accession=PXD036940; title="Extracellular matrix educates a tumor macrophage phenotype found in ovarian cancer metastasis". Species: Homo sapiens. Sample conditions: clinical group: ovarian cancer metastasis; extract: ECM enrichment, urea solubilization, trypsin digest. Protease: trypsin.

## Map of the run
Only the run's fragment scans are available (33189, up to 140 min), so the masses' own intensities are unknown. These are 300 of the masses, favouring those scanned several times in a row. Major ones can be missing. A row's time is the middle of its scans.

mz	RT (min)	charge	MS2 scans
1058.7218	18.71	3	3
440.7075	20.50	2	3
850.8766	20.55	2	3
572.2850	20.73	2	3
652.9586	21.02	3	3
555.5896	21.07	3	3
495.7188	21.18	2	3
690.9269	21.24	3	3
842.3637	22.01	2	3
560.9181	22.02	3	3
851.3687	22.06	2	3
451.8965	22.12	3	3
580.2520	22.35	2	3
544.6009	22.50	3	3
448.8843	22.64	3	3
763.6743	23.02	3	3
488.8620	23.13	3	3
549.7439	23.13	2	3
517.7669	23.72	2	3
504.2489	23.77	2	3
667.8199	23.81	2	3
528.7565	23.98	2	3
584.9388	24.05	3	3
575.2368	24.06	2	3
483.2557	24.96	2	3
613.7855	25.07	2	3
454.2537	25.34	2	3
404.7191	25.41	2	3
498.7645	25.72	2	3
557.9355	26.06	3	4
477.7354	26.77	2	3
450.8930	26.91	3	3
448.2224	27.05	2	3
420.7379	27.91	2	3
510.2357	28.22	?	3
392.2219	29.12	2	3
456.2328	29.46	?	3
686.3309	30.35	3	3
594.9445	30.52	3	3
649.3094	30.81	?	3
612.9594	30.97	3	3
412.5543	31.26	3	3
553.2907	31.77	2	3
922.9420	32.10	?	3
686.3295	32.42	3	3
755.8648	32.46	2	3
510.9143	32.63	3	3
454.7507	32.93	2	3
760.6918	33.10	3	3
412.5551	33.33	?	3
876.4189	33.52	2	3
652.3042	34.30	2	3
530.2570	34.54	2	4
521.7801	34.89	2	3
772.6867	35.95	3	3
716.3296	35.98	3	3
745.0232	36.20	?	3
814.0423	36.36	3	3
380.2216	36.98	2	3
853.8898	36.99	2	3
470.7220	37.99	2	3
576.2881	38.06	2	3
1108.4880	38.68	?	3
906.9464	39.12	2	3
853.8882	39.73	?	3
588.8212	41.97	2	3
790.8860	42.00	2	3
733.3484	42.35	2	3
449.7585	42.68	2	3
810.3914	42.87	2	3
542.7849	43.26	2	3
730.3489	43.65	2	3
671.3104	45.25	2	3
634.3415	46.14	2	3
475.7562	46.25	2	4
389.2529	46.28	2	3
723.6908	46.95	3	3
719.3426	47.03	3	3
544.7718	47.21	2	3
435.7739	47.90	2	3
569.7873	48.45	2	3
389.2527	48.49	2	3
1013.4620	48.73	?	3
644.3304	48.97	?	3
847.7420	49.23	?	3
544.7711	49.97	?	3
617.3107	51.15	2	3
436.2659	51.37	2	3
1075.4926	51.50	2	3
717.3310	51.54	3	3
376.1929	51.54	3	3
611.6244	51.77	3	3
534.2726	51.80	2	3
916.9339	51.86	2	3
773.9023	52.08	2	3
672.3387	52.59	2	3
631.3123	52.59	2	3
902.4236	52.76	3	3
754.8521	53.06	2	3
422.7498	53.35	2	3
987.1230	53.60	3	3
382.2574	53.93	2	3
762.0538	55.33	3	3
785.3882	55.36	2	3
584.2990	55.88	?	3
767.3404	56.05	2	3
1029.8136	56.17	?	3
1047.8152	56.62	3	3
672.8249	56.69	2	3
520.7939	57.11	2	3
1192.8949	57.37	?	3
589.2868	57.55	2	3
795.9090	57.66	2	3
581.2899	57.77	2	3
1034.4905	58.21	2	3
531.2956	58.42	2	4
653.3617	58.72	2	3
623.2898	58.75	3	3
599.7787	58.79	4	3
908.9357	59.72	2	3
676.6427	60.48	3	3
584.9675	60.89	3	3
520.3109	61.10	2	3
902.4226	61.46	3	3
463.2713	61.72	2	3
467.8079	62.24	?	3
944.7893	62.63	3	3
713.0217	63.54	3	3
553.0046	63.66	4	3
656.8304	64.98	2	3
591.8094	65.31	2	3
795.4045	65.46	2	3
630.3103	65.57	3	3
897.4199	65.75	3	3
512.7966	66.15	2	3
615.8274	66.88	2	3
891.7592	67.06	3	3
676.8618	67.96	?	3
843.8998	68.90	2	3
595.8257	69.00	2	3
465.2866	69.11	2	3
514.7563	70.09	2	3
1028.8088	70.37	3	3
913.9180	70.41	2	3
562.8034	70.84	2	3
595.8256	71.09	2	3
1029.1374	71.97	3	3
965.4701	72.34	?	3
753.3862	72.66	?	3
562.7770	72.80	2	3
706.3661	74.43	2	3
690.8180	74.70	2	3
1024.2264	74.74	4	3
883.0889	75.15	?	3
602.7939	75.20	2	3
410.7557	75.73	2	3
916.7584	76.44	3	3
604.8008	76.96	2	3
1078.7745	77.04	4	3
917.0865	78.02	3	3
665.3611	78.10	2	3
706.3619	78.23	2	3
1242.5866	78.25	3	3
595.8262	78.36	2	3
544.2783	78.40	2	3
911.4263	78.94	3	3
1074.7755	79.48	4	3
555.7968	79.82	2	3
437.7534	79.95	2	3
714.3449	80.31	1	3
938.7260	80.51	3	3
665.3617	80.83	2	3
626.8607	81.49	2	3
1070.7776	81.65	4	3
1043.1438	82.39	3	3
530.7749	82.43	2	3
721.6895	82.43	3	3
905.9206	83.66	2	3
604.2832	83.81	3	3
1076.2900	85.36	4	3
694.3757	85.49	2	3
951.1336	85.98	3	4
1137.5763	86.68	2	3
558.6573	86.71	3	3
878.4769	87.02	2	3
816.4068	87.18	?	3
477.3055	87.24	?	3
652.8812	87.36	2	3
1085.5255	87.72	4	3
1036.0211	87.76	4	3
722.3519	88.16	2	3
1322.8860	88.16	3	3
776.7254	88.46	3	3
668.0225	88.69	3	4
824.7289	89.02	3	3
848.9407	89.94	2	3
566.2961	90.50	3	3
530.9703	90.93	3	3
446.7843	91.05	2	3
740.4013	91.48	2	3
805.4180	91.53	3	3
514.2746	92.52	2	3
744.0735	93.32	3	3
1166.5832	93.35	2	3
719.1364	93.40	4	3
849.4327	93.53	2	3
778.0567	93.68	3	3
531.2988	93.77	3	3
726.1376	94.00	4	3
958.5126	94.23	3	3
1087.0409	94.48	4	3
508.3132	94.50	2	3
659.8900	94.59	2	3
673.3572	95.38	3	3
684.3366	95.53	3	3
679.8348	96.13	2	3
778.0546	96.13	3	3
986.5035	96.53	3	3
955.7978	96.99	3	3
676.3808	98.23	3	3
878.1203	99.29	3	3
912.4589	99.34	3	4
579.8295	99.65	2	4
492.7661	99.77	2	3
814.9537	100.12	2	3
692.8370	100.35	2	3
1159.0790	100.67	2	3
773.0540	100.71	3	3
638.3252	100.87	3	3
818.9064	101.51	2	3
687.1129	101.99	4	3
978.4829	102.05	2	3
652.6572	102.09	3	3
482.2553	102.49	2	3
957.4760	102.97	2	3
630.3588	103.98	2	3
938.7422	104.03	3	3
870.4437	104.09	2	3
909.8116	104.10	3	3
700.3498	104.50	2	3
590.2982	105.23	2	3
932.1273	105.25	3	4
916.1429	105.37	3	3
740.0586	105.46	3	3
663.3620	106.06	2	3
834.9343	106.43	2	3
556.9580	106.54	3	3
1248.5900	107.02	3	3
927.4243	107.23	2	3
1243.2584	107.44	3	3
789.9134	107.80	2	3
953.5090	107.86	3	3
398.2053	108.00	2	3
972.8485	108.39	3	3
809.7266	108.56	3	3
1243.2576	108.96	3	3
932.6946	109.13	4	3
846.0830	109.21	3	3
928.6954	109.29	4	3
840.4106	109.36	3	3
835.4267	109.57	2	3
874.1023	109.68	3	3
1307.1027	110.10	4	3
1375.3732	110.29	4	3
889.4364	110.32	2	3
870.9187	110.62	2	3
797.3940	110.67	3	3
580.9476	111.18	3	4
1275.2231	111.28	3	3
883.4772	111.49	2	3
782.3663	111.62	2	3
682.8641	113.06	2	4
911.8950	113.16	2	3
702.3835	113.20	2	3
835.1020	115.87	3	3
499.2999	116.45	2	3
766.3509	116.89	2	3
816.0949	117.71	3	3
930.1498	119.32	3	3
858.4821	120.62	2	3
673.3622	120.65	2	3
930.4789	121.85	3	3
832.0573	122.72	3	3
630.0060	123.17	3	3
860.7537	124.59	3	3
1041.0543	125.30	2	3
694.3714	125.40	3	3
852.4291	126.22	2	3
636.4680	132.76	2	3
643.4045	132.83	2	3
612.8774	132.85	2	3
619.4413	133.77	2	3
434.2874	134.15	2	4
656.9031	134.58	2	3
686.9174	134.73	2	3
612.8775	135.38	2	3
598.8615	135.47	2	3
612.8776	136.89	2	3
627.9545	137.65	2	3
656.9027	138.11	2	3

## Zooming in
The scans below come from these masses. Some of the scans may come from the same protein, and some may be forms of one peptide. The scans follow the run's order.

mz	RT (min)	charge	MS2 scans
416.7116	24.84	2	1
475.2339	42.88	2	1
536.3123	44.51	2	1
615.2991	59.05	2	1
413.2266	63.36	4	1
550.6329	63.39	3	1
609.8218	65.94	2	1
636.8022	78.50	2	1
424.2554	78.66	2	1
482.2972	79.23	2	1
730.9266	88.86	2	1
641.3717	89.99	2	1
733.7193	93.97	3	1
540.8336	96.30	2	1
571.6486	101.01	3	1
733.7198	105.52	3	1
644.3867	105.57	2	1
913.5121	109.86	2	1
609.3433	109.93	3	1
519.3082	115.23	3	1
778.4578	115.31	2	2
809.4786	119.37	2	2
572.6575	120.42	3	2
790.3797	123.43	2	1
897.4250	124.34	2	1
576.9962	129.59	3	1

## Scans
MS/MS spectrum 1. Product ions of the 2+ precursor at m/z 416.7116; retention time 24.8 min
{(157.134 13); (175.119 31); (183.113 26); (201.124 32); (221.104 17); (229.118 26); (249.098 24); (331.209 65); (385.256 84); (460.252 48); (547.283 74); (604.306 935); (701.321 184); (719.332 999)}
Putative peptide: LDGSEGVR
Est. probability: 0.99
Next best: none
Fragment ions:
  175.119 y1
  201.124 a2
  229.118 b2
  331.209 y3
  460.252 y4
  547.283 y5
  604.306 y6
  701.321 y7-H2O
  719.332 y7

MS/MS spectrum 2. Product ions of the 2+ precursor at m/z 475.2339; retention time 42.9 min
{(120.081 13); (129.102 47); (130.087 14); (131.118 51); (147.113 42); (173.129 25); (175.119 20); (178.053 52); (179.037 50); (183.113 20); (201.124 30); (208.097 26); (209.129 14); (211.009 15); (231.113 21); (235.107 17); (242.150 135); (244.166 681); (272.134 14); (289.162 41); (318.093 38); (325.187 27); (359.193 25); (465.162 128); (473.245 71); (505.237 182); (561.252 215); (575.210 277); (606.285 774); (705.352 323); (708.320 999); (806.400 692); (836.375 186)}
Putative peptide: IQFSDDPK
Est. probability: 0.99
Next best: none
Fragment ions:
  120.081 Imm-F
  129.102 y1-H2O
  130.087 y1-NH3
  147.113 y1
  235.107 int. FS
  242.150 b2
  244.166 y2
  318.093 int. SDD
  359.193 y3
  465.162 int. FSDD
  561.252 y5
  708.320 y6
  836.375 y7

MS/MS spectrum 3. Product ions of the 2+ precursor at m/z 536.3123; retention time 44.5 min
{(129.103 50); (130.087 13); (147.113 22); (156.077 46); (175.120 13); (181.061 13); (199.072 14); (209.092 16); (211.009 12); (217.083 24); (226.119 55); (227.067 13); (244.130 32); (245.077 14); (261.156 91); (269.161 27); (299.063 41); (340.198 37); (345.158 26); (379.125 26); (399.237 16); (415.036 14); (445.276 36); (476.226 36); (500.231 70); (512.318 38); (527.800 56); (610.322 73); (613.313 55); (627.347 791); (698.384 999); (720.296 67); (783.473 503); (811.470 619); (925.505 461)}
Putative peptide: RQ[Deamidated]IIDAINK
Est. probability: 0.98
Next best: none
Fragment ions:
  129.103 y1-H2O
  130.087 y1-NH3
  147.113 y1
  244.130 y2-NH3
  261.156 y2
  399.237 b3
  445.276 y4
  512.318 b4
  527.800 precursor-NH3++
  610.322 b5-NH3
  627.347 b5
  698.384 b6
  783.473 a7
  811.470 b7
  925.505 b8

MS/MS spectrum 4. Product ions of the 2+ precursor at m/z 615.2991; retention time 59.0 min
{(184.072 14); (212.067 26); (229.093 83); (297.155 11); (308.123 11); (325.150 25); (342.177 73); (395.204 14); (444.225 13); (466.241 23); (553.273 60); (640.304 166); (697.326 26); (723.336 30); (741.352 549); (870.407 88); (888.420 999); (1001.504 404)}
Putative peptide: NNLFTSSAGYR
Est. probability: 0.99
Next best: none
Fragment ions:
  212.067 b2-NH3
  229.093 b2
  325.150 b3-NH3
  342.177 b3
  395.204 y3
  466.241 y4
  553.273 y5
  640.304 y6
  723.336 y7-H2O
  741.352 y7
  870.407 y8-H2O
  888.420 y8
  1001.504 y9

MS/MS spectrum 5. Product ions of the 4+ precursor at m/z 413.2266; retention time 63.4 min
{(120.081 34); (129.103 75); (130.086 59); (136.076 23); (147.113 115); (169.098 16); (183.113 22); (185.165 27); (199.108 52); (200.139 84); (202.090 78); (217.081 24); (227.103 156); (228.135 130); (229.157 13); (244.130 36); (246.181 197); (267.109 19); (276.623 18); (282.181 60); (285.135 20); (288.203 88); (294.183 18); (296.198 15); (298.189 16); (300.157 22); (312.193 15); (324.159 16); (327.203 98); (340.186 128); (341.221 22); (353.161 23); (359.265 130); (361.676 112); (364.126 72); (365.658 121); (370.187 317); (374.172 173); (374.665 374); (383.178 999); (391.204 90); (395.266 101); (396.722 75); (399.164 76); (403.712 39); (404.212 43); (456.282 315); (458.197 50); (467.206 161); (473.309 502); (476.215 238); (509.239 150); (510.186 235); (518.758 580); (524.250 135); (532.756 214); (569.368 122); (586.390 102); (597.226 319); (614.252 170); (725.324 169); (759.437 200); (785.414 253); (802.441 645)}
Putative peptide: DEHQSKPEILNLVK
Est. probability: 0.99
Next best: none
Fragment ions:
  129.103 y1-H2O
  130.086 y1-NH3
  147.113 y1
  217.081 a2
  229.157 y2-NH3
  246.181 y2
  327.203 int. NLV
  340.186 int. PEI
  341.221 int. ILN
  359.265 y3
  364.126 b3-H2O
  456.282 y4-NH3
  467.206 b8-H2O++
  473.309 y4
  476.215 b8++
  532.756 b9++
  569.368 y5-NH3
  586.390 y5
  597.226 b5
  725.324 b6

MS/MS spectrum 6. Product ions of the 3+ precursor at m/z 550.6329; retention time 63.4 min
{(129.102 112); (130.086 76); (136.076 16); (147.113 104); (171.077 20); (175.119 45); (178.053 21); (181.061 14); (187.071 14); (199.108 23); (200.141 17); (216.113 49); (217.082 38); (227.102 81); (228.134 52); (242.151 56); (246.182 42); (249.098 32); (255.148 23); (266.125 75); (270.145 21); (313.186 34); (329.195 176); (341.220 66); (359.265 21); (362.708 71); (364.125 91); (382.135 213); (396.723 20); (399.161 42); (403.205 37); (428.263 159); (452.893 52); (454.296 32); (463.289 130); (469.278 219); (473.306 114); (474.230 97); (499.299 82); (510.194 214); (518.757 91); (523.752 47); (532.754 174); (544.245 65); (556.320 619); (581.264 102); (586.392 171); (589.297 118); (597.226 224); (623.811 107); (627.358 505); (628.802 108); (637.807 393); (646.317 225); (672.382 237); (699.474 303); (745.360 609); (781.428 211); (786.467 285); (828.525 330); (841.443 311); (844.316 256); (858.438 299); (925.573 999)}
The same neutral mass as scan 5, in a different charge state and at about the same time. Shared peaks include scan 5's b5, b9++, y1, y2, y3, y4 and y5.
Putative peptide: DEHQSKPEILNLVK
Est. probability: 0.99
Next best: none
Fragment ions:
  129.102 y1-H2O
  130.086 y1-NH3
  147.113 y1
  199.108 int. PE-CO
  217.082 a2
  227.102 int. PE
  228.134 int. LN
  246.182 y2
  266.125 int. HQ
  313.186 int. SKP
  341.220 int. ILN
  359.265 y3
  364.125 b3-H2O
  382.135 b3
  463.289 y8++
  469.278 y12+++
  473.306 y4
  510.194 b4
  523.752 b9-H2O++
  532.754 b9++
  586.392 y5
  589.297 b10++
  597.226 b5
  637.807 b11-NH3++
  646.317 b11++
  699.474 y6
  828.525 y7
  925.573 y8

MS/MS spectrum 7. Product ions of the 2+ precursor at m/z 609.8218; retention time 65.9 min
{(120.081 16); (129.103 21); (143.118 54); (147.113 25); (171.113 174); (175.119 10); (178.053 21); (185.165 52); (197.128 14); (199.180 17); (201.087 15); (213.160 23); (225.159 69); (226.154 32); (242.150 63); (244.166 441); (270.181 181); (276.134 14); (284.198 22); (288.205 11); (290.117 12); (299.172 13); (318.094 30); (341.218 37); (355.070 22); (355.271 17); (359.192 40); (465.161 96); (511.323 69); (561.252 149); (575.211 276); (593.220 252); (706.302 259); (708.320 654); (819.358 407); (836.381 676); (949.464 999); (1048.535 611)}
Against scan 2, the neutral mass is about 269.18 Da heavier. Shared peaks include that scan's y1, y2, y3, y5, y6 and y7. Shifted by that mass: that scan's b2 to 511.323 (b5 here).
Putative peptide: VAVIQFSDDPK
Est. probability: 0.99
Next best: none
Fragment ions:
  120.081 Imm-F
  129.103 y1-H2O
  143.118 a2
  147.113 y1
  171.113 b2
  185.165 int. VI-CO
  213.160 int. VI
  226.154 y2-H2O
  242.150 int. IQ
  244.166 y2
  270.181 b3
  276.134 int. QF
  284.198 int. AVI
  318.094 int. SDD
  341.218 int. VIQ
  359.192 y3
  465.161 int. FSDD
  511.323 b5
  561.252 y5
  708.320 y6
  819.358 y7-NH3
  836.381 y7
  949.464 y8
  1048.535 y9

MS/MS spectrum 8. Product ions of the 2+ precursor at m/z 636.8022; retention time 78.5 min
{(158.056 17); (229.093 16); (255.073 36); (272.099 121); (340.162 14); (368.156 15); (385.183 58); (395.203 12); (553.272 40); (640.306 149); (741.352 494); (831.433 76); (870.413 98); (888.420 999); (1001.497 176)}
Relative to scan 4, this peptide measures about 43.01 Da heavier. Shared peaks include that scan's y3, y5, y6, y7, y8 and y9. Shifted by that mass: scan 4's b2 to 272.099, b3 to 385.183.
Putative peptide: [Carbamyl]-NNLFTSSAGYR
Est. probability: 0.85
Next best: something unlisted (prob. 0.15)
Fragment ions:
  158.056 b1
  255.073 b2-NH3
  272.099 b2
  368.156 b3-NH3
  385.183 b3
  395.203 y3
  553.272 y5
  640.306 y6
  741.352 y7
  870.413 y8-H2O
  888.420 y8
  1001.497 y9

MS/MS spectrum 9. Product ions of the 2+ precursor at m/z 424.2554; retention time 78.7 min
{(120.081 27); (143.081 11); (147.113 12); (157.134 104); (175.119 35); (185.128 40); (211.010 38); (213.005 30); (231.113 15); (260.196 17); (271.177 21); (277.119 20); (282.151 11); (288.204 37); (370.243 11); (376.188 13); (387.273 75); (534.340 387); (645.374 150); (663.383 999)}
Putative peptide: ALEFVLR
Est. probability: 0.99
Next best: none
Fragment ions:
  120.081 Imm-F
  157.134 a2
  175.119 y1
  185.128 b2
  271.177 y2-NH3
  277.119 int. EF
  288.204 y2
  370.243 y3-NH3
  376.188 int. EFV
  387.273 y3
  534.340 y4
  645.374 y5-H2O
  663.383 y5

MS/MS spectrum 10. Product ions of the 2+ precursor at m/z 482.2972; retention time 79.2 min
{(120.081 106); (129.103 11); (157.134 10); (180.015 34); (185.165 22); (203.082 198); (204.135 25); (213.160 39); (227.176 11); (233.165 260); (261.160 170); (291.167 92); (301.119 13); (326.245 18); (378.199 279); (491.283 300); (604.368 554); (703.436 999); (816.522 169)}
Putative peptide: FLVLISSGK
Est. probability: 0.99
Next best: none
Fragment ions:
  120.081 Imm-F
  129.103 y1-H2O
  185.165 int. LV-CO
  204.135 y2
  213.160 int. LV
  227.176 int. LI
  233.165 a2
  261.160 b2
  291.167 y3
  326.245 int. LVL
  378.199 y4
  491.283 y5
  604.368 y6
  703.436 y7
  816.522 y8

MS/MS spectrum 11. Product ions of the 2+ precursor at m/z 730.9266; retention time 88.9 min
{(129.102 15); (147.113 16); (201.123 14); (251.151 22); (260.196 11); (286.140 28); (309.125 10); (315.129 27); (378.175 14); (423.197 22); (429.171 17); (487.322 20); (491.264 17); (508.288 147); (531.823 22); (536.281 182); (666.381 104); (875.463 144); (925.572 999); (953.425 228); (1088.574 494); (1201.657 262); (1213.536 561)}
Putative peptide: IGDLHPQ[Deamidated]IVNLLK
Est. probability: 0.90
Next best: none
Fragment ions:
  129.102 y1-H2O
  147.113 y1
  251.151 int. LH
  260.196 y2
  286.140 b3
  423.197 int. GDLH
  487.322 y4
  508.288 a5
  531.823 y9++
  536.281 b5
  666.381 int. PQ[Deamidated]IVNL
  875.463 b8
  925.572 y8
  1088.574 b10
  1201.657 b11

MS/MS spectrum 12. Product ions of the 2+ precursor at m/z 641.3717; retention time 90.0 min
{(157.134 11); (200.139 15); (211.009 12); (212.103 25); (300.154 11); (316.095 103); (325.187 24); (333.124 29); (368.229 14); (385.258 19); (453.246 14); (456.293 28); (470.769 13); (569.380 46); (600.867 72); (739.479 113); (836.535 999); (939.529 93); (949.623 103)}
Putative peptide: QGM[Oxidation]LPGLLAPLR
Est. probability: 0.99
Next best: none
Fragment ions:
  316.095 b3-NH3
  333.124 b3
  368.229 y3-NH3
  385.258 y3
  456.293 y4
  569.380 y5
  739.479 y7
  836.535 y8
  949.623 y9

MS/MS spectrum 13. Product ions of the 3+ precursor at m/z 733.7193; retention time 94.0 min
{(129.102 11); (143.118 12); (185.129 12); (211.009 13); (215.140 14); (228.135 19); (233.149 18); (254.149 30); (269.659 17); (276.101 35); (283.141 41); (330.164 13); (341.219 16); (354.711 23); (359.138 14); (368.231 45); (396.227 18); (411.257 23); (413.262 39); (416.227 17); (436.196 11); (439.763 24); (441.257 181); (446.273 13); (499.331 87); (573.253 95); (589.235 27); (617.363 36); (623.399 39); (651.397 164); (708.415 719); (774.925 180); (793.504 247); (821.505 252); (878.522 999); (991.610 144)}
Putative peptide: RGGAVPIGIGIGNADITEM[Oxidation]QTI
Est. probability: 0.90
Next best: none
Fragment ions:
  215.140 y2-H2O
  228.135 int. GAV
  233.149 y2
  269.659 b6++
  276.101 int. M[Oxidation]Q
  330.164 int. DIT
  341.219 int. IGIG
  354.711 b8++
  411.257 b9++
  413.262 a5
  439.763 b10++
  441.257 b5
  617.363 b14++
  623.399 a7
  651.397 b7
  708.415 b8
  793.504 a9
  821.505 b9
  878.522 b10
  991.610 b11

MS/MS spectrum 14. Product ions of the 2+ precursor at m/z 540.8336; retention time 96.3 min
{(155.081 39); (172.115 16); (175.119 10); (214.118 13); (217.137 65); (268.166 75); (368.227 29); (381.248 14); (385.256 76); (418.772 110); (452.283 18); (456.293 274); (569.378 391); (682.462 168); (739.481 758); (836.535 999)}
Against scan 12, this peptide measures about 201.08 Da lighter. Shared peaks include that scan's y3, y4, y5, y7 and y8.
Putative peptide: MLPGLLAPLR
Est. probability: 0.99
Next best: none
Fragment ions:
  155.081 int. PG
  175.119 y1
  217.137 a2
  268.166 int. LPG
  368.227 y3-NH3
  381.248 int. LPGL
  385.256 y3
  418.772 y8++
  456.293 y4
  569.378 y5
  682.462 y6
  739.481 y7
  836.535 y8

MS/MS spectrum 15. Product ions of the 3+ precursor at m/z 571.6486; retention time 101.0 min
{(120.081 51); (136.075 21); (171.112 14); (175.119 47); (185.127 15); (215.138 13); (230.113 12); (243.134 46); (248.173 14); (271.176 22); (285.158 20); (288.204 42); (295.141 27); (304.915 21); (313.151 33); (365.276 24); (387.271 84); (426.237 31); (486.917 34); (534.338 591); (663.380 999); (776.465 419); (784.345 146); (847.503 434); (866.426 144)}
Compared with scan 9, this peptide measures about 865.43 Da heavier. Recurring here: that scan's y1, y2, y3, y4 and y5.
Putative peptide: LGGPTPNTGAALEFVLR
Est. probability: 0.99
Next best: none
Fragment ions:
  120.081 Imm-F
  171.112 b2
  175.119 y1
  185.127 int. AL
  215.138 int. LE-CO
  230.113 int. TGA
  243.134 int. LE
  271.176 y2-NH3
  288.204 y2
  295.141 int. TPN-H2O
  313.151 int. TPN
  387.271 y3
  426.237 b5
  534.338 y4
  663.380 y5
  776.465 y6
  847.503 y7

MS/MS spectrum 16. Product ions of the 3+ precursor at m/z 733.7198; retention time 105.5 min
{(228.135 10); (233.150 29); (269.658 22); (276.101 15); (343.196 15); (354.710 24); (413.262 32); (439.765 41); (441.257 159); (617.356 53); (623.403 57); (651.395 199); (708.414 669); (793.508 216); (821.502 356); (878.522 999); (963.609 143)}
Same precursor as scan 13, but 12 min later. Recurring here: scan 13's b7, b8, b8++, b9, b10, b10++, b14++ and y2.
Putative peptide: RGGAVPIGIGIGNADITEM[Oxidation]QTI
Est. probability: 0.90
Next best: none
Fragment ions:
  228.135 int. GAV
  233.150 y2
  269.658 b6++
  276.101 int. M[Oxidation]Q
  343.196 y3-H2O
  354.710 b8++
  413.262 a5
  439.765 b10++
  441.257 b5
  617.356 b14++
  623.403 a7
  651.395 b7
  708.414 b8
  793.508 a9
  821.502 b9
  878.522 b10

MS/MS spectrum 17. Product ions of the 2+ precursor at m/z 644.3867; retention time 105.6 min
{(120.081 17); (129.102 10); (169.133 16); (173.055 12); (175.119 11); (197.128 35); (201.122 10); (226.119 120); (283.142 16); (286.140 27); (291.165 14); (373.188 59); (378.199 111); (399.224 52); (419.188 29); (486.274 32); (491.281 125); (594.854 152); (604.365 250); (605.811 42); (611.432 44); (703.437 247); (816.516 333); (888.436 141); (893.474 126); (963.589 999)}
Relative to scan 10, this peptide measures about 324.18 Da heavier. Recurring here: scan 10's y3, y4, y5, y6, y7 and y8.
Putative peptide: VPQFLVLISSGK
Est. probability: 0.99
Next best: none
Fragment ions:
  120.081 Imm-F
  129.102 y1-H2O
  169.133 a2
  197.128 b2
  201.122 int. IS
  226.119 int. PQ
  291.165 y3
  373.188 int. PQF
  378.199 y4
  491.281 y5
  594.854 y11++
  604.365 y6
  703.437 y7
  816.516 y8
  963.589 y9

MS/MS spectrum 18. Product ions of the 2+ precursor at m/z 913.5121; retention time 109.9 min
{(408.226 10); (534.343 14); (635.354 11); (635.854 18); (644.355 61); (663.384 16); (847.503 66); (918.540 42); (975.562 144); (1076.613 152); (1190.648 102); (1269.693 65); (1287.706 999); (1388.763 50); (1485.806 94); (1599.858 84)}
Relative to scan 15, the neutral mass is about 113.09 Da heavier. Recurring here: scan 15's y4, y5 and y7.
Putative peptide: LLGGPTPNTGAALEFVLR
Est. probability: 0.99
Next best: none
Fragment ions:
  534.343 y4
  635.354 y12-H2O++
  644.355 y12++
  663.384 y5
  847.503 y7
  918.540 y8
  975.562 y9
  1076.613 y10
  1190.648 y11
  1269.693 y12-H2O
  1287.706 y12
  1388.763 y13
  1485.806 y14
  1599.858 y16

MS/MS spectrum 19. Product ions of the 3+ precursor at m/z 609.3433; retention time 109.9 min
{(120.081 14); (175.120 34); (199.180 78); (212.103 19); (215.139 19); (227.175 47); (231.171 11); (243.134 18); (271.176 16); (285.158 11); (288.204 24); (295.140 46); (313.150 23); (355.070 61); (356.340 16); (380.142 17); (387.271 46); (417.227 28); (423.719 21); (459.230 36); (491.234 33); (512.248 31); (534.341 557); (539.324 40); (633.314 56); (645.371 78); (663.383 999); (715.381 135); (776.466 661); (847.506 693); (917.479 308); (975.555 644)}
Same neutral mass as scan 18, in a different charge state and at about the same time. Shared peaks include that scan's y4, y5, y7 and y9.
Putative peptide: LLGGPTPNTGAALEFVLR
Est. probability: 0.99
Next best: none
Fragment ions:
  120.081 Imm-F
  175.120 y1
  199.180 a2
  212.103 int. PN
  215.139 int. LE-CO
  227.175 b2
  243.134 int. LE
  271.176 y2-NH3
  288.204 y2
  295.140 int. TPN-H2O
  313.150 int. TPN
  387.271 y3
  512.248 int. PNTGAA
  534.341 y4
  539.324 b6
  645.371 y5-H2O
  663.383 y5
  776.466 y6
  847.506 y7
  975.555 y9

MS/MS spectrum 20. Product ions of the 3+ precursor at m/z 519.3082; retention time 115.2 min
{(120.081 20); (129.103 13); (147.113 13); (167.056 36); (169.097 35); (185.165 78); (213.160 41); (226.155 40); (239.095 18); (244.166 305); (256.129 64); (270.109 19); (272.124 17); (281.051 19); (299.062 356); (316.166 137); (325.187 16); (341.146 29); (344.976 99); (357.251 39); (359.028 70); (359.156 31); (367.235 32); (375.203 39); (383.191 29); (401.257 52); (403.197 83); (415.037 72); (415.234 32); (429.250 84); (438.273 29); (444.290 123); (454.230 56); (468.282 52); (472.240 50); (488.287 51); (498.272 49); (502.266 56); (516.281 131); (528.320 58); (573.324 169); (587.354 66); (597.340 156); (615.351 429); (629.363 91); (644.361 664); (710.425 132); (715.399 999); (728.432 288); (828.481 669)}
Putative peptide: VLSPAFILAAESLPK
Est. probability: 0.99
Next best: none
Fragment ions:
  120.081 Imm-F
  129.103 y1-H2O
  147.113 y1
  169.097 int. PA
  185.165 a2
  213.160 b2
  226.155 y2-H2O
  244.166 y2
  256.129 int. SPA
  272.124 int. AAE
  316.166 int. PAF
  357.251 y3
  359.156 int. AAES
  403.197 int. SPAF
  429.250 int. PAFI
  468.282 b5
  573.324 y5
  587.354 a6
  597.340 b6-H2O
  615.351 b6
  644.361 y6
  710.425 b7-H2O
  715.399 y7
  728.432 b7
  828.481 y8

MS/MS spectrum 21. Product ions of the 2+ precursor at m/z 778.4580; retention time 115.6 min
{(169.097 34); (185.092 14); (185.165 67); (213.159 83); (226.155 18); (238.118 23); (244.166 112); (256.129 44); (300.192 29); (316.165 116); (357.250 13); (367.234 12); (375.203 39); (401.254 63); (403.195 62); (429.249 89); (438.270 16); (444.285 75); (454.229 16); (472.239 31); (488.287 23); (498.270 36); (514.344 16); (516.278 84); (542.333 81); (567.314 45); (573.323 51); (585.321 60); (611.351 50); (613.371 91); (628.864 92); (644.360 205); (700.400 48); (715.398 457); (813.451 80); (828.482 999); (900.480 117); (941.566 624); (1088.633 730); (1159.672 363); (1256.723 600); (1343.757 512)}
Same neutral mass as scan 20, at another charge and at about the same time. Recurring here: scan 20's b2, y2, y3, y5, y6, y7 and y8.
Putative peptide: VLSPAFILAAESLPK
Est. probability: 0.99
Next best: none
Fragment ions:
  169.097 int. PA
  185.092 int. SP
  185.165 a2
  213.159 b2
  226.155 y2-H2O
  238.118 int. SPA-H2O
  244.166 y2
  256.129 int. SPA
  300.192 b3
  316.165 int. PAF
  357.250 y3
  403.195 int. SPAF
  429.249 int. PAFI
  444.285 y4
  542.333 int. PAFIL
  573.323 y5
  613.371 int. PAFILA
  628.864 y12++
  644.360 y6
  715.398 y7
  828.482 y8
  941.566 y9
  1088.633 y10
  1159.672 y11
  1256.723 y12
  1343.757 y13

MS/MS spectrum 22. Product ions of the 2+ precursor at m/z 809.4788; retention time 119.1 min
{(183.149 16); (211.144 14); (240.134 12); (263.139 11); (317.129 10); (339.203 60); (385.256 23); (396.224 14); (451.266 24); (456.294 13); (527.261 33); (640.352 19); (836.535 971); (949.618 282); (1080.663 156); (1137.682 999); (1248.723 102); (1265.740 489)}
Compared with scan 14, the neutral mass is about 537.29 Da heavier. The peaks in common include scan 14's y3, y4 and y8.
Putative peptide: AAPLQGMLPGLLAPLR
Est. probability: 0.99
Next best: none
Fragment ions:
  183.149 int. PL-CO
  211.144 int. PL
  240.134 b3
  317.129 int. QGM
  339.203 int. PLQ
  385.256 y3
  396.224 int. PLQG
  456.294 y4
  527.261 int. PLQGM
  640.352 int. PLQGML
  836.535 y8
  949.618 y9
  1080.663 y10
  1137.682 y11
  1248.723 y12-NH3
  1265.740 y12

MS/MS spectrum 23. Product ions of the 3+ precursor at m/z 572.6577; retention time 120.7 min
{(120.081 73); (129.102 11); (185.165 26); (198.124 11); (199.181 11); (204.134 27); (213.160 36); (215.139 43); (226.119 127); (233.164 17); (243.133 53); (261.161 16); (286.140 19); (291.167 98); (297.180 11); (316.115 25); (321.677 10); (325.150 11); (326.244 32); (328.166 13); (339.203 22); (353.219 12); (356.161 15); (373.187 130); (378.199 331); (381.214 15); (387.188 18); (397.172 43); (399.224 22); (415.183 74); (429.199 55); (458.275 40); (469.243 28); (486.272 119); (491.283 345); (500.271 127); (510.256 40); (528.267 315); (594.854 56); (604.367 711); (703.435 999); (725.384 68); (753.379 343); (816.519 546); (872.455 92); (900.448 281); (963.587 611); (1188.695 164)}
Against scan 17, this peptide measures about 428.19 Da heavier. Shared peaks include that scan's y3, y4, y5, y6, y7, y8, y9 and y11++.
Putative peptide: IEEGVPQFLVLISSGK
Est. probability: 0.99
Next best: none
Fragment ions:
  120.081 Imm-F
  129.102 y1-H2O
  185.165 int. LV-CO
  198.124 int. PQ-CO
  204.134 y2
  213.160 int. LV
  215.139 a2
  226.119 int. PQ
  233.164 int. FL-CO
  243.133 b2
  261.161 int. FL
  286.140 int. EGV
  291.167 y3
  316.115 int. EEG
  326.244 int. LVL
  373.187 int. PQF
  378.199 y4
  415.183 int. EEGV
  429.199 b4
  486.272 int. PQFL
  491.283 y5
  500.271 a5
  510.256 b5-H2O
  528.267 b5
  594.854 y11++
  604.367 y6
  703.435 y7
  725.384 a7
  753.379 b7
  816.519 y8
  872.455 a8
  900.448 b8
  963.587 y9
  1188.695 y11

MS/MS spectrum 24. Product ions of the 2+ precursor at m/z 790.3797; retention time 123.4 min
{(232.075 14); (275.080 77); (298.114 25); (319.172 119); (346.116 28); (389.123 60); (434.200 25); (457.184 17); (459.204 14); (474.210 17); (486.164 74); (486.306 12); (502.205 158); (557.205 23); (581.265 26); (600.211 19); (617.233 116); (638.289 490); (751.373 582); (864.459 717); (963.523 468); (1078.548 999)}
Putative peptide: [Carbamyl]-AC[Carbamidomethyl]NLDVILGFDGSR
Est. probability: 0.80
Next best: something unlisted (prob. 0.20)
Fragment ions:
  275.080 b2
  319.172 y3
  389.123 b3
  434.200 y4
  474.210 a4
  502.205 b4
  581.265 y5
  600.211 b5-NH3
  617.233 b5
  638.289 y6
  751.373 y7
  864.459 y8
  963.523 y9
  1078.548 y10

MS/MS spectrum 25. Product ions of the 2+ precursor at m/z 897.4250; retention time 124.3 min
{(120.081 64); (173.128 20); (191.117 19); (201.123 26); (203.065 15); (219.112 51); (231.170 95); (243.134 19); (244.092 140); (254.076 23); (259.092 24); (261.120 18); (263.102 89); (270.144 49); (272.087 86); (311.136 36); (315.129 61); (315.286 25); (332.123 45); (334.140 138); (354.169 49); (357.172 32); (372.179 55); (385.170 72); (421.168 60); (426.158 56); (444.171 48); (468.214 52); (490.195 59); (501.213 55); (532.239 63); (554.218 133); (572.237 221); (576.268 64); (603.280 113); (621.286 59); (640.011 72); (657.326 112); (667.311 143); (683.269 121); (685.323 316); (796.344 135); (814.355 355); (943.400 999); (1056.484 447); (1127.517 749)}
Putative peptide: GADQAELEEIAFDSSLV
Est. probability: 0.99
Next best: none
Fragment ions:
  120.081 Imm-F
  173.128 int. SL-CO
  191.117 int. AF-CO
  201.123 int. SL
  203.065 int. DS
  219.112 int. AF
  231.170 y2
  243.134 int. EL
  244.092 b3
  259.092 int. EE
  263.102 int. FD
  315.129 int. ADQ
  334.140 int. AFD
  426.158 b5-NH3
  444.171 int. DQAE
  554.218 b6-H2O
  572.237 b6
  667.311 b7-H2O
  796.344 b8-H2O
  814.355 b8
  943.400 b9
  1056.484 b10
  1127.517 b11

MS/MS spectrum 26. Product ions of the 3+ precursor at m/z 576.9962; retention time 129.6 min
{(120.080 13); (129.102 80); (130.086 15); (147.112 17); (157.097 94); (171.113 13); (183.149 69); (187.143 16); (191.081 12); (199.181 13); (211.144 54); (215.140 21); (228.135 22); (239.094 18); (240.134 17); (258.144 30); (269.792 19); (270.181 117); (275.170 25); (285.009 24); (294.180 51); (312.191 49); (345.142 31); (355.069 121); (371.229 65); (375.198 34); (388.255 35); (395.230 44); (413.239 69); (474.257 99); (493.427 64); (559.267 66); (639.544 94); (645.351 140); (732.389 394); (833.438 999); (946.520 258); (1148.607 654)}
Putative peptide: [Carbamyl]-LLTPITTLTSEQIQK
Est. probability: 0.85
Next best: something unlisted (prob. 0.15)
Fragment ions:
  129.102 a1
  130.086 y1-NH3
  147.112 y1
  157.097 b1
  183.149 int. PI-CO
  187.143 int. LT-CO
  211.144 int. PI
  215.140 int. LT
  258.144 y2-NH3
  270.181 b2
  275.170 y2
  294.180 int. LTP-H2O
  312.191 int. LTP
  345.142 int. SEQ
  371.229 b3
  388.255 y3
  413.239 int. TPIT
  645.351 y5
  732.389 y6
  833.438 y7
  946.520 y8
  1148.607 y10

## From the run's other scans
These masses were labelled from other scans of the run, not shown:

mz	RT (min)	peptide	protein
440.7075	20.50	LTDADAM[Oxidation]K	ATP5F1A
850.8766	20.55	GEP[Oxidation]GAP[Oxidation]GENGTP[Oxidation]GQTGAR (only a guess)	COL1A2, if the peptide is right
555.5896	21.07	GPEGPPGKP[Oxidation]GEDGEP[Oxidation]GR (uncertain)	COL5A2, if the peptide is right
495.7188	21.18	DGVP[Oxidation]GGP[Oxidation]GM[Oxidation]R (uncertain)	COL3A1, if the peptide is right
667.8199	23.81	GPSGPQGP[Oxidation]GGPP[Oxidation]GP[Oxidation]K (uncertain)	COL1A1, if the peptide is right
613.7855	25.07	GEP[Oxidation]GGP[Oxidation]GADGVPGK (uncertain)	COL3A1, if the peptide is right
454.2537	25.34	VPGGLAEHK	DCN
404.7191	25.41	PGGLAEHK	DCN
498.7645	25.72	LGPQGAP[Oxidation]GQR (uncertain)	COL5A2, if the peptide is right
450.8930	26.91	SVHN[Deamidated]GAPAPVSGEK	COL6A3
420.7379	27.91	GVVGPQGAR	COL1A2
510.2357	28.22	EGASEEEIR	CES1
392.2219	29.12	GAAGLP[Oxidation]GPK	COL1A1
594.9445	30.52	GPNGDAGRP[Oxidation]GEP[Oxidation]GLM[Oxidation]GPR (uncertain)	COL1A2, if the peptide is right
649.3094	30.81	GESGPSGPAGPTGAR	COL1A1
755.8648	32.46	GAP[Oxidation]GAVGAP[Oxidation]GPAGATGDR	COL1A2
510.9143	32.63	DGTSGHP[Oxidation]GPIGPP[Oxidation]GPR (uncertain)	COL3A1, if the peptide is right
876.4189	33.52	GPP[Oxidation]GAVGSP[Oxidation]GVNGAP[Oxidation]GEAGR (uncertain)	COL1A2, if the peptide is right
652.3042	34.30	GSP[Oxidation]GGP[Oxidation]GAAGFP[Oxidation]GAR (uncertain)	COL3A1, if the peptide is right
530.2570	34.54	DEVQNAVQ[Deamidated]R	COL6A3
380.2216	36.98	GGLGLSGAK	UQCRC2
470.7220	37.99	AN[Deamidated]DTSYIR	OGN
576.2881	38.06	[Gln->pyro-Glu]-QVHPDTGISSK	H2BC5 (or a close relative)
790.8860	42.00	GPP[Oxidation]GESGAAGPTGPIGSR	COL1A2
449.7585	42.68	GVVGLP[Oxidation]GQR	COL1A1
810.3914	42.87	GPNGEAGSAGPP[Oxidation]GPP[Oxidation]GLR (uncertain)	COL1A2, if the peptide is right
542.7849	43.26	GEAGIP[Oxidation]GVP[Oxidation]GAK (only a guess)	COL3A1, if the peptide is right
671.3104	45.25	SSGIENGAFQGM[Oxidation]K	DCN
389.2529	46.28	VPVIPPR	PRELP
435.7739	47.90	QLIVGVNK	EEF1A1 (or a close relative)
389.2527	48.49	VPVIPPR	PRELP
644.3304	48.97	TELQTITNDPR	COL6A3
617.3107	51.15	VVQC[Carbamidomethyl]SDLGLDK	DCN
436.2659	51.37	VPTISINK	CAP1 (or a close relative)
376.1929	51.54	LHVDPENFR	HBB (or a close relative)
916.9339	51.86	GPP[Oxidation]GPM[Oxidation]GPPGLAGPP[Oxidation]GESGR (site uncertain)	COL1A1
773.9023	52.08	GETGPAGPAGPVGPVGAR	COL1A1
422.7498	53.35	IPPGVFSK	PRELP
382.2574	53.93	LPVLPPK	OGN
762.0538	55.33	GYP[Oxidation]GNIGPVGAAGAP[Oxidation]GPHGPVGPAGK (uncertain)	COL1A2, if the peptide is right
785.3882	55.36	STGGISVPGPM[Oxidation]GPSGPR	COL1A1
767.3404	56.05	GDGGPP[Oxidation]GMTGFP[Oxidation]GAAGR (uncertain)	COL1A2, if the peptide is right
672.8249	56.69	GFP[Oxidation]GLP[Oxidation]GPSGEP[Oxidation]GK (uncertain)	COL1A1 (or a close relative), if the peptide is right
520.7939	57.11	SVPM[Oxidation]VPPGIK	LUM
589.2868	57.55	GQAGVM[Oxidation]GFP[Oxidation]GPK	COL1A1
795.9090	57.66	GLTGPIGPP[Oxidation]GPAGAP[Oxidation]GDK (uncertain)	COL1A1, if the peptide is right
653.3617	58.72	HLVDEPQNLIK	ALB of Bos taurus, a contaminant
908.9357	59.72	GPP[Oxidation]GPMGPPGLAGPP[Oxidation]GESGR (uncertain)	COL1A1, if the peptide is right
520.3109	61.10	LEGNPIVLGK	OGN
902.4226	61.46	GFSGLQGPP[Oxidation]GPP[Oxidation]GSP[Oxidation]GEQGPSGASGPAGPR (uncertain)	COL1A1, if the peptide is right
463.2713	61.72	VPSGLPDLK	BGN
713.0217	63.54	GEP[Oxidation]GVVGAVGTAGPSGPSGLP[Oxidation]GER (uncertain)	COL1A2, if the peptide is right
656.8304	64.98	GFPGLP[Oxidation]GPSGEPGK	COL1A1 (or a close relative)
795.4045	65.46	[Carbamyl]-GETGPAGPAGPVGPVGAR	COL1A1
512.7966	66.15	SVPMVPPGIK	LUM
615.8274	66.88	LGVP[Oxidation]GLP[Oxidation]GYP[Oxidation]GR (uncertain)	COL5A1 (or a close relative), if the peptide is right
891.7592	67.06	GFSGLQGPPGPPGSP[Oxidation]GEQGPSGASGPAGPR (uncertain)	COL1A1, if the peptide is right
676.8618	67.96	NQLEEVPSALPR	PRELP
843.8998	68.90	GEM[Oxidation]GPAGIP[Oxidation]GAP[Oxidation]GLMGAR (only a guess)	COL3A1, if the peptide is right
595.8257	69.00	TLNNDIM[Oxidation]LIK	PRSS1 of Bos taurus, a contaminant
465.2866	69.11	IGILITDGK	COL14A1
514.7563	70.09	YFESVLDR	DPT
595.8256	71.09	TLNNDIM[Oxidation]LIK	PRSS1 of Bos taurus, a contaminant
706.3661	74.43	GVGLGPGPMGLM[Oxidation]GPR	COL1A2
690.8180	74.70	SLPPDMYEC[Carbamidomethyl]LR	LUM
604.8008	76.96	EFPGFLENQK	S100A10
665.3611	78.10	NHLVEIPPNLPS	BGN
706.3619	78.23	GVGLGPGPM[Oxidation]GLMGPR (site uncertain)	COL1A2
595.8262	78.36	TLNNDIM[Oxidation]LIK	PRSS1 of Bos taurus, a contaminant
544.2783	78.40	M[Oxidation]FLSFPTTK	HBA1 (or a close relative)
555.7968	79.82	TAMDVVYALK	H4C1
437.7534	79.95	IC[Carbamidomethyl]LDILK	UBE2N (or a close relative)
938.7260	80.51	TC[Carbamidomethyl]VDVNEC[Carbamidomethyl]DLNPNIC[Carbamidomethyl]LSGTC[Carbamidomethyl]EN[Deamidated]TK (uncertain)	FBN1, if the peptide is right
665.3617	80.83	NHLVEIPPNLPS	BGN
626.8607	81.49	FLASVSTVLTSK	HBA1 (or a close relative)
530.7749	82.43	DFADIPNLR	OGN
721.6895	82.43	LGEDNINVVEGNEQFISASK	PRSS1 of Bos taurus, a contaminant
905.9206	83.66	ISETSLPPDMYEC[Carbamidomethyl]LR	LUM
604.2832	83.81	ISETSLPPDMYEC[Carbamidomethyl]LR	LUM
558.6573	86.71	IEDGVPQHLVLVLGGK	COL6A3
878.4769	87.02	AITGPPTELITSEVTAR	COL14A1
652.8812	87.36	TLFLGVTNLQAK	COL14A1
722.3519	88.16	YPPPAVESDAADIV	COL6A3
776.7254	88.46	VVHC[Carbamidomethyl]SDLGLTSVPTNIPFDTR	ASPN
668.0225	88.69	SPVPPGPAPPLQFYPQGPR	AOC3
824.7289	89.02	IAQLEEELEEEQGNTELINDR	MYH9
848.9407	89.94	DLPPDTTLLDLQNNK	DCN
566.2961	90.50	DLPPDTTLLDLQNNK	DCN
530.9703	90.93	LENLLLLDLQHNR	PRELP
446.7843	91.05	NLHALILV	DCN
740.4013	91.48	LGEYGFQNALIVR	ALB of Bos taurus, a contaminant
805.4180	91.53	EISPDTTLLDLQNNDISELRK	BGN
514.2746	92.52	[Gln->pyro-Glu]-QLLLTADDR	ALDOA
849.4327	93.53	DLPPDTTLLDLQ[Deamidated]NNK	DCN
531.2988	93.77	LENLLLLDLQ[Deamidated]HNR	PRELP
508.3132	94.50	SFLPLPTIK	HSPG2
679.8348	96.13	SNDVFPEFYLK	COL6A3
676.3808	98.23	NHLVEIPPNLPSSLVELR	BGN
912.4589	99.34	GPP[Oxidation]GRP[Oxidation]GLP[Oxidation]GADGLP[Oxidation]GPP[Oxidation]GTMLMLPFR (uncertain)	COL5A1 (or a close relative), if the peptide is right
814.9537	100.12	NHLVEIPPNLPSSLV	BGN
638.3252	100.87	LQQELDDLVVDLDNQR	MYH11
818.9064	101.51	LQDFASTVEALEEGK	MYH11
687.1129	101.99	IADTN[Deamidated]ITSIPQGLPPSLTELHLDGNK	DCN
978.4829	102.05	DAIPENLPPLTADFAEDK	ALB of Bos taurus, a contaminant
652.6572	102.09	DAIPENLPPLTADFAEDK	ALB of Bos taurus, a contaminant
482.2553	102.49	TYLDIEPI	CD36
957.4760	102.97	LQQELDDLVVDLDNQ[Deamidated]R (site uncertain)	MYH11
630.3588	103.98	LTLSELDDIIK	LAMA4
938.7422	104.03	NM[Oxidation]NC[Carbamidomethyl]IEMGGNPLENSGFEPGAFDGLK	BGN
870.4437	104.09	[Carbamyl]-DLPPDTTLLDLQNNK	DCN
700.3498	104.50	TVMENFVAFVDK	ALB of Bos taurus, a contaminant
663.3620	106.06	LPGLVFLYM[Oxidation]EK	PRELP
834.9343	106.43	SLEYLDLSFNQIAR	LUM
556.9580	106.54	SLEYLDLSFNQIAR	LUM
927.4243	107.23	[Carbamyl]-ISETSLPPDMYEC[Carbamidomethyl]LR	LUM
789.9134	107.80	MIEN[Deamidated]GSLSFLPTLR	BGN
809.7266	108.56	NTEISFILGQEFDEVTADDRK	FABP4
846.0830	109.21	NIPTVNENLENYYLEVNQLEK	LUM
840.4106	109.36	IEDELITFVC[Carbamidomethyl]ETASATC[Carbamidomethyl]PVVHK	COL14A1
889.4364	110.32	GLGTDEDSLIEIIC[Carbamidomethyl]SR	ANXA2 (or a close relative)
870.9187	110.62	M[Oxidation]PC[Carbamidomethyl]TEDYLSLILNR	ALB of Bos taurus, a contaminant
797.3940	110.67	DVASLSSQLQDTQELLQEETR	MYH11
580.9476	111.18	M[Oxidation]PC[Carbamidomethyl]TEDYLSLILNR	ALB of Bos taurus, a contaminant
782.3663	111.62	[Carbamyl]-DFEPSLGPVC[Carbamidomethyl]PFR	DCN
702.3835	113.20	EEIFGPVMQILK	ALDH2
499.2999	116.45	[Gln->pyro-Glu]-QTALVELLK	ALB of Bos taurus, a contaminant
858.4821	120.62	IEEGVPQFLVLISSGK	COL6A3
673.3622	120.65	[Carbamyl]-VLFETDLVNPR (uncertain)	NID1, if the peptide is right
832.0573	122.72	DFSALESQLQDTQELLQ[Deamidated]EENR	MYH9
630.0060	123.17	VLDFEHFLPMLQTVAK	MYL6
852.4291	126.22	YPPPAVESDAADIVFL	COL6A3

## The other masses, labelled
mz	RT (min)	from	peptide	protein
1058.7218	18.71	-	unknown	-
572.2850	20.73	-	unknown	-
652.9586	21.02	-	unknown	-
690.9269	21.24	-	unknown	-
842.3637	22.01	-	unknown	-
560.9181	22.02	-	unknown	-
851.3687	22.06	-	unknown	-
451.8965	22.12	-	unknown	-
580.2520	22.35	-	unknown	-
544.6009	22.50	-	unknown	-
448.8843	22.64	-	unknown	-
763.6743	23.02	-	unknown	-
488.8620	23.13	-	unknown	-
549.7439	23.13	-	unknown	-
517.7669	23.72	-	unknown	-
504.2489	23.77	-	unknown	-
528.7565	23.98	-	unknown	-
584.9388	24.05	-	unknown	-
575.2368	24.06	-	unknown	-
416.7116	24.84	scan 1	LDGSEGVR	COL6A3
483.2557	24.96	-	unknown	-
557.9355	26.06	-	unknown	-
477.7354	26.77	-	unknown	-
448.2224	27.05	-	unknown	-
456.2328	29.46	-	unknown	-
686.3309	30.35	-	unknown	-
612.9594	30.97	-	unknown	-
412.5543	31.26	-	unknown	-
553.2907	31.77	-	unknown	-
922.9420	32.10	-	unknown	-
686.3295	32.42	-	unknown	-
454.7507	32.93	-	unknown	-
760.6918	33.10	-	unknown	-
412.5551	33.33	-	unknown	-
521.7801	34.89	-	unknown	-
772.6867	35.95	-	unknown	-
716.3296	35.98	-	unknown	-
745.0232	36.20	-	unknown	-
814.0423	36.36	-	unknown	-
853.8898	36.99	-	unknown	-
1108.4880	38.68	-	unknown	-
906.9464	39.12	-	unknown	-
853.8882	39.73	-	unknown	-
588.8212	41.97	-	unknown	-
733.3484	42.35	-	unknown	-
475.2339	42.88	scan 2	IQFSDDPK	COL6A3
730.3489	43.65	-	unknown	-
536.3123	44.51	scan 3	RQ[Deamidated]IIDAINK	COL6A3
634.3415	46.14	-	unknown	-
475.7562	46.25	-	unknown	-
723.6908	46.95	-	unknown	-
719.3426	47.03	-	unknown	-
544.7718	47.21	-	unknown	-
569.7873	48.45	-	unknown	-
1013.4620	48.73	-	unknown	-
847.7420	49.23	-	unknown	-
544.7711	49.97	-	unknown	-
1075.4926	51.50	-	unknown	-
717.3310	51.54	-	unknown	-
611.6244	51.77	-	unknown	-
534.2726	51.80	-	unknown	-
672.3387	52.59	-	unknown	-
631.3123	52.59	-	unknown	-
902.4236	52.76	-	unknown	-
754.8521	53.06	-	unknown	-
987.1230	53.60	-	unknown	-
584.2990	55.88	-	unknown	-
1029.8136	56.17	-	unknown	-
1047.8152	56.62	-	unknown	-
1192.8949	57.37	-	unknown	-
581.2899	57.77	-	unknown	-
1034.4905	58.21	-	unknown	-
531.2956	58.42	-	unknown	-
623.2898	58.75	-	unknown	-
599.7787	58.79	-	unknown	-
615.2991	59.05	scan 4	NNLFTSSAGYR	COL6A3
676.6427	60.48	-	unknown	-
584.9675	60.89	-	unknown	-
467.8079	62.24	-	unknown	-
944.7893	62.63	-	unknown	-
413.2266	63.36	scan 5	DEHQSKPEILNLVK	COL6A3
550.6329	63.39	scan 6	DEHQSKPEILNLVK	COL6A3
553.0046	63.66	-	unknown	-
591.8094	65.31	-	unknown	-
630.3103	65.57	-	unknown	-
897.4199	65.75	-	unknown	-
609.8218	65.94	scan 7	VAVIQFSDDPK	COL6A3
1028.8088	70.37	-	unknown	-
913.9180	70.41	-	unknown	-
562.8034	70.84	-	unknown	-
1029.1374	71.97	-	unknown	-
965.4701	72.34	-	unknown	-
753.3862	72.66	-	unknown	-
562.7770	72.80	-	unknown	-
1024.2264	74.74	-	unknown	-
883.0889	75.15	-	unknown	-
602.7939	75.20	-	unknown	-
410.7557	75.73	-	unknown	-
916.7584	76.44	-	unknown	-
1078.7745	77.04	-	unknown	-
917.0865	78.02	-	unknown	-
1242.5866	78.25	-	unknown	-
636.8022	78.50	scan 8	[Carbamyl]-NNLFTSSAGYR	COL6A3
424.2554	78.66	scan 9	ALEFVLR	COL6A3
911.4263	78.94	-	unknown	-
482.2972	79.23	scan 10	FLVLISSGK	COL6A3
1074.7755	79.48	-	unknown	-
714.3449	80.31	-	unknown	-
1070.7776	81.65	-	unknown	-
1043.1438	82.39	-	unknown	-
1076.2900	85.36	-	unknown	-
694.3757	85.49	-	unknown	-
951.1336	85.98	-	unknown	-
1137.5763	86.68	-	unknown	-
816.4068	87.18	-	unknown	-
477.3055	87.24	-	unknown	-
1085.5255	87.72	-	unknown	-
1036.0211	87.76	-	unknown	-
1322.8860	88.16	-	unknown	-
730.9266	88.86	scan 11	IGDLHPQ[Deamidated]IVNLLK	COL6A3
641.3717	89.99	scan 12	QGM[Oxidation]LPGLLAPLR	COL6A3
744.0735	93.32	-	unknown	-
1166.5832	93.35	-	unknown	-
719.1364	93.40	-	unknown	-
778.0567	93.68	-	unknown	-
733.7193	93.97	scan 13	RGGAVPIGIGIGNADITEM[Oxidation]QTI	COL6A3
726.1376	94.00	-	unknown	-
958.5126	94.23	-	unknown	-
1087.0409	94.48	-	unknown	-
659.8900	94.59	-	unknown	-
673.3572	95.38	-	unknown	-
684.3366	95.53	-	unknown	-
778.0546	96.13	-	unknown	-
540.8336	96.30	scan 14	MLPGLLAPLR	COL6A3
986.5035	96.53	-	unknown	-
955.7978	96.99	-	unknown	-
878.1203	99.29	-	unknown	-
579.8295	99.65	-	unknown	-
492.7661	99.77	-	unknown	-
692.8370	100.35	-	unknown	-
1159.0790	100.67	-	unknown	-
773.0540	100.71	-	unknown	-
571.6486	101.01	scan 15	LGGPTPNTGAALEFVLR	COL6A3
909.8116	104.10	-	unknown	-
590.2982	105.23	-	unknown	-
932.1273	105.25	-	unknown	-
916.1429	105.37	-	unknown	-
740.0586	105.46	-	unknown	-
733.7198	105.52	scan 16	RGGAVPIGIGIGNADITEM[Oxidation]QTI	COL6A3
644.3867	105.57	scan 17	VPQFLVLISSGK	COL6A3
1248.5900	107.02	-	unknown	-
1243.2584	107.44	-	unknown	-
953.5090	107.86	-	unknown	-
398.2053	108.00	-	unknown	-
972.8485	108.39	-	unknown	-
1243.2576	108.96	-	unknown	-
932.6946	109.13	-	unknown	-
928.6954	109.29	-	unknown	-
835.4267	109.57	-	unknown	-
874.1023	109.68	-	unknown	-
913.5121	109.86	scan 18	LLGGPTPNTGAALEFVLR	COL6A3
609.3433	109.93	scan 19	LLGGPTPNTGAALEFVLR	COL6A3
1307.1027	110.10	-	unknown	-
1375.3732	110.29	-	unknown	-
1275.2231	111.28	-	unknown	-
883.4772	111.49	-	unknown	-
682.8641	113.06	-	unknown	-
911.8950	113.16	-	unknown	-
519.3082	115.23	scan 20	VLSPAFILAAESLPK	COL6A3
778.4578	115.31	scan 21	VLSPAFILAAESLPK	COL6A3
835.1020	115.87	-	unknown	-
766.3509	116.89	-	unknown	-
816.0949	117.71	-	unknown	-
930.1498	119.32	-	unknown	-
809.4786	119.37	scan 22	AAPLQGMLPGLLAPLR	COL6A3
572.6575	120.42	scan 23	IEEGVPQFLVLISSGK	COL6A3
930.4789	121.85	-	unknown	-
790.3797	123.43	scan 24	[Carbamyl]-AC[Carbamidomethyl]NLDVILGFDGSR (uncertain)	COL6A3, if the peptide is right
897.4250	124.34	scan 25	GADQAELEEIAFDSSLV	COL6A3
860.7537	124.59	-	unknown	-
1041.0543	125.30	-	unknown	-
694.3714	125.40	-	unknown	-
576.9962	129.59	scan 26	[Carbamyl]-LLTPITTLTSEQIQK	COL6A3
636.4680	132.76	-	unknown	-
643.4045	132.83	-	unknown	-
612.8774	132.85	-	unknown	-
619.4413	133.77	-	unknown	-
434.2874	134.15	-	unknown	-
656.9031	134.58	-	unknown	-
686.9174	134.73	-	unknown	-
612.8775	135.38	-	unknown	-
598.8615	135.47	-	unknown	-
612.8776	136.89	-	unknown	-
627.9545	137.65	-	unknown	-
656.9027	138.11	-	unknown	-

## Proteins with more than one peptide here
- Scans 1, 2, 3, 4, 5, 6, 7, 8, 9, 10, 11, 12, 13, 14, 15, 16, 17, 18, 19, 20, 21, 22, 23, 25 and 26: 20 peptides of Collagen alpha-3(VI) chain (COL6A3, P12111). These scans cover residues 534-544, 586-602, 610-625, 891-904, 987-1014, 1034-1041, 1100-1117, 1157-1178, 1271-1281, 1332-1347, 1404-1418 and 1700-1708 of its 3177 residues. Scan 24 may belong here too.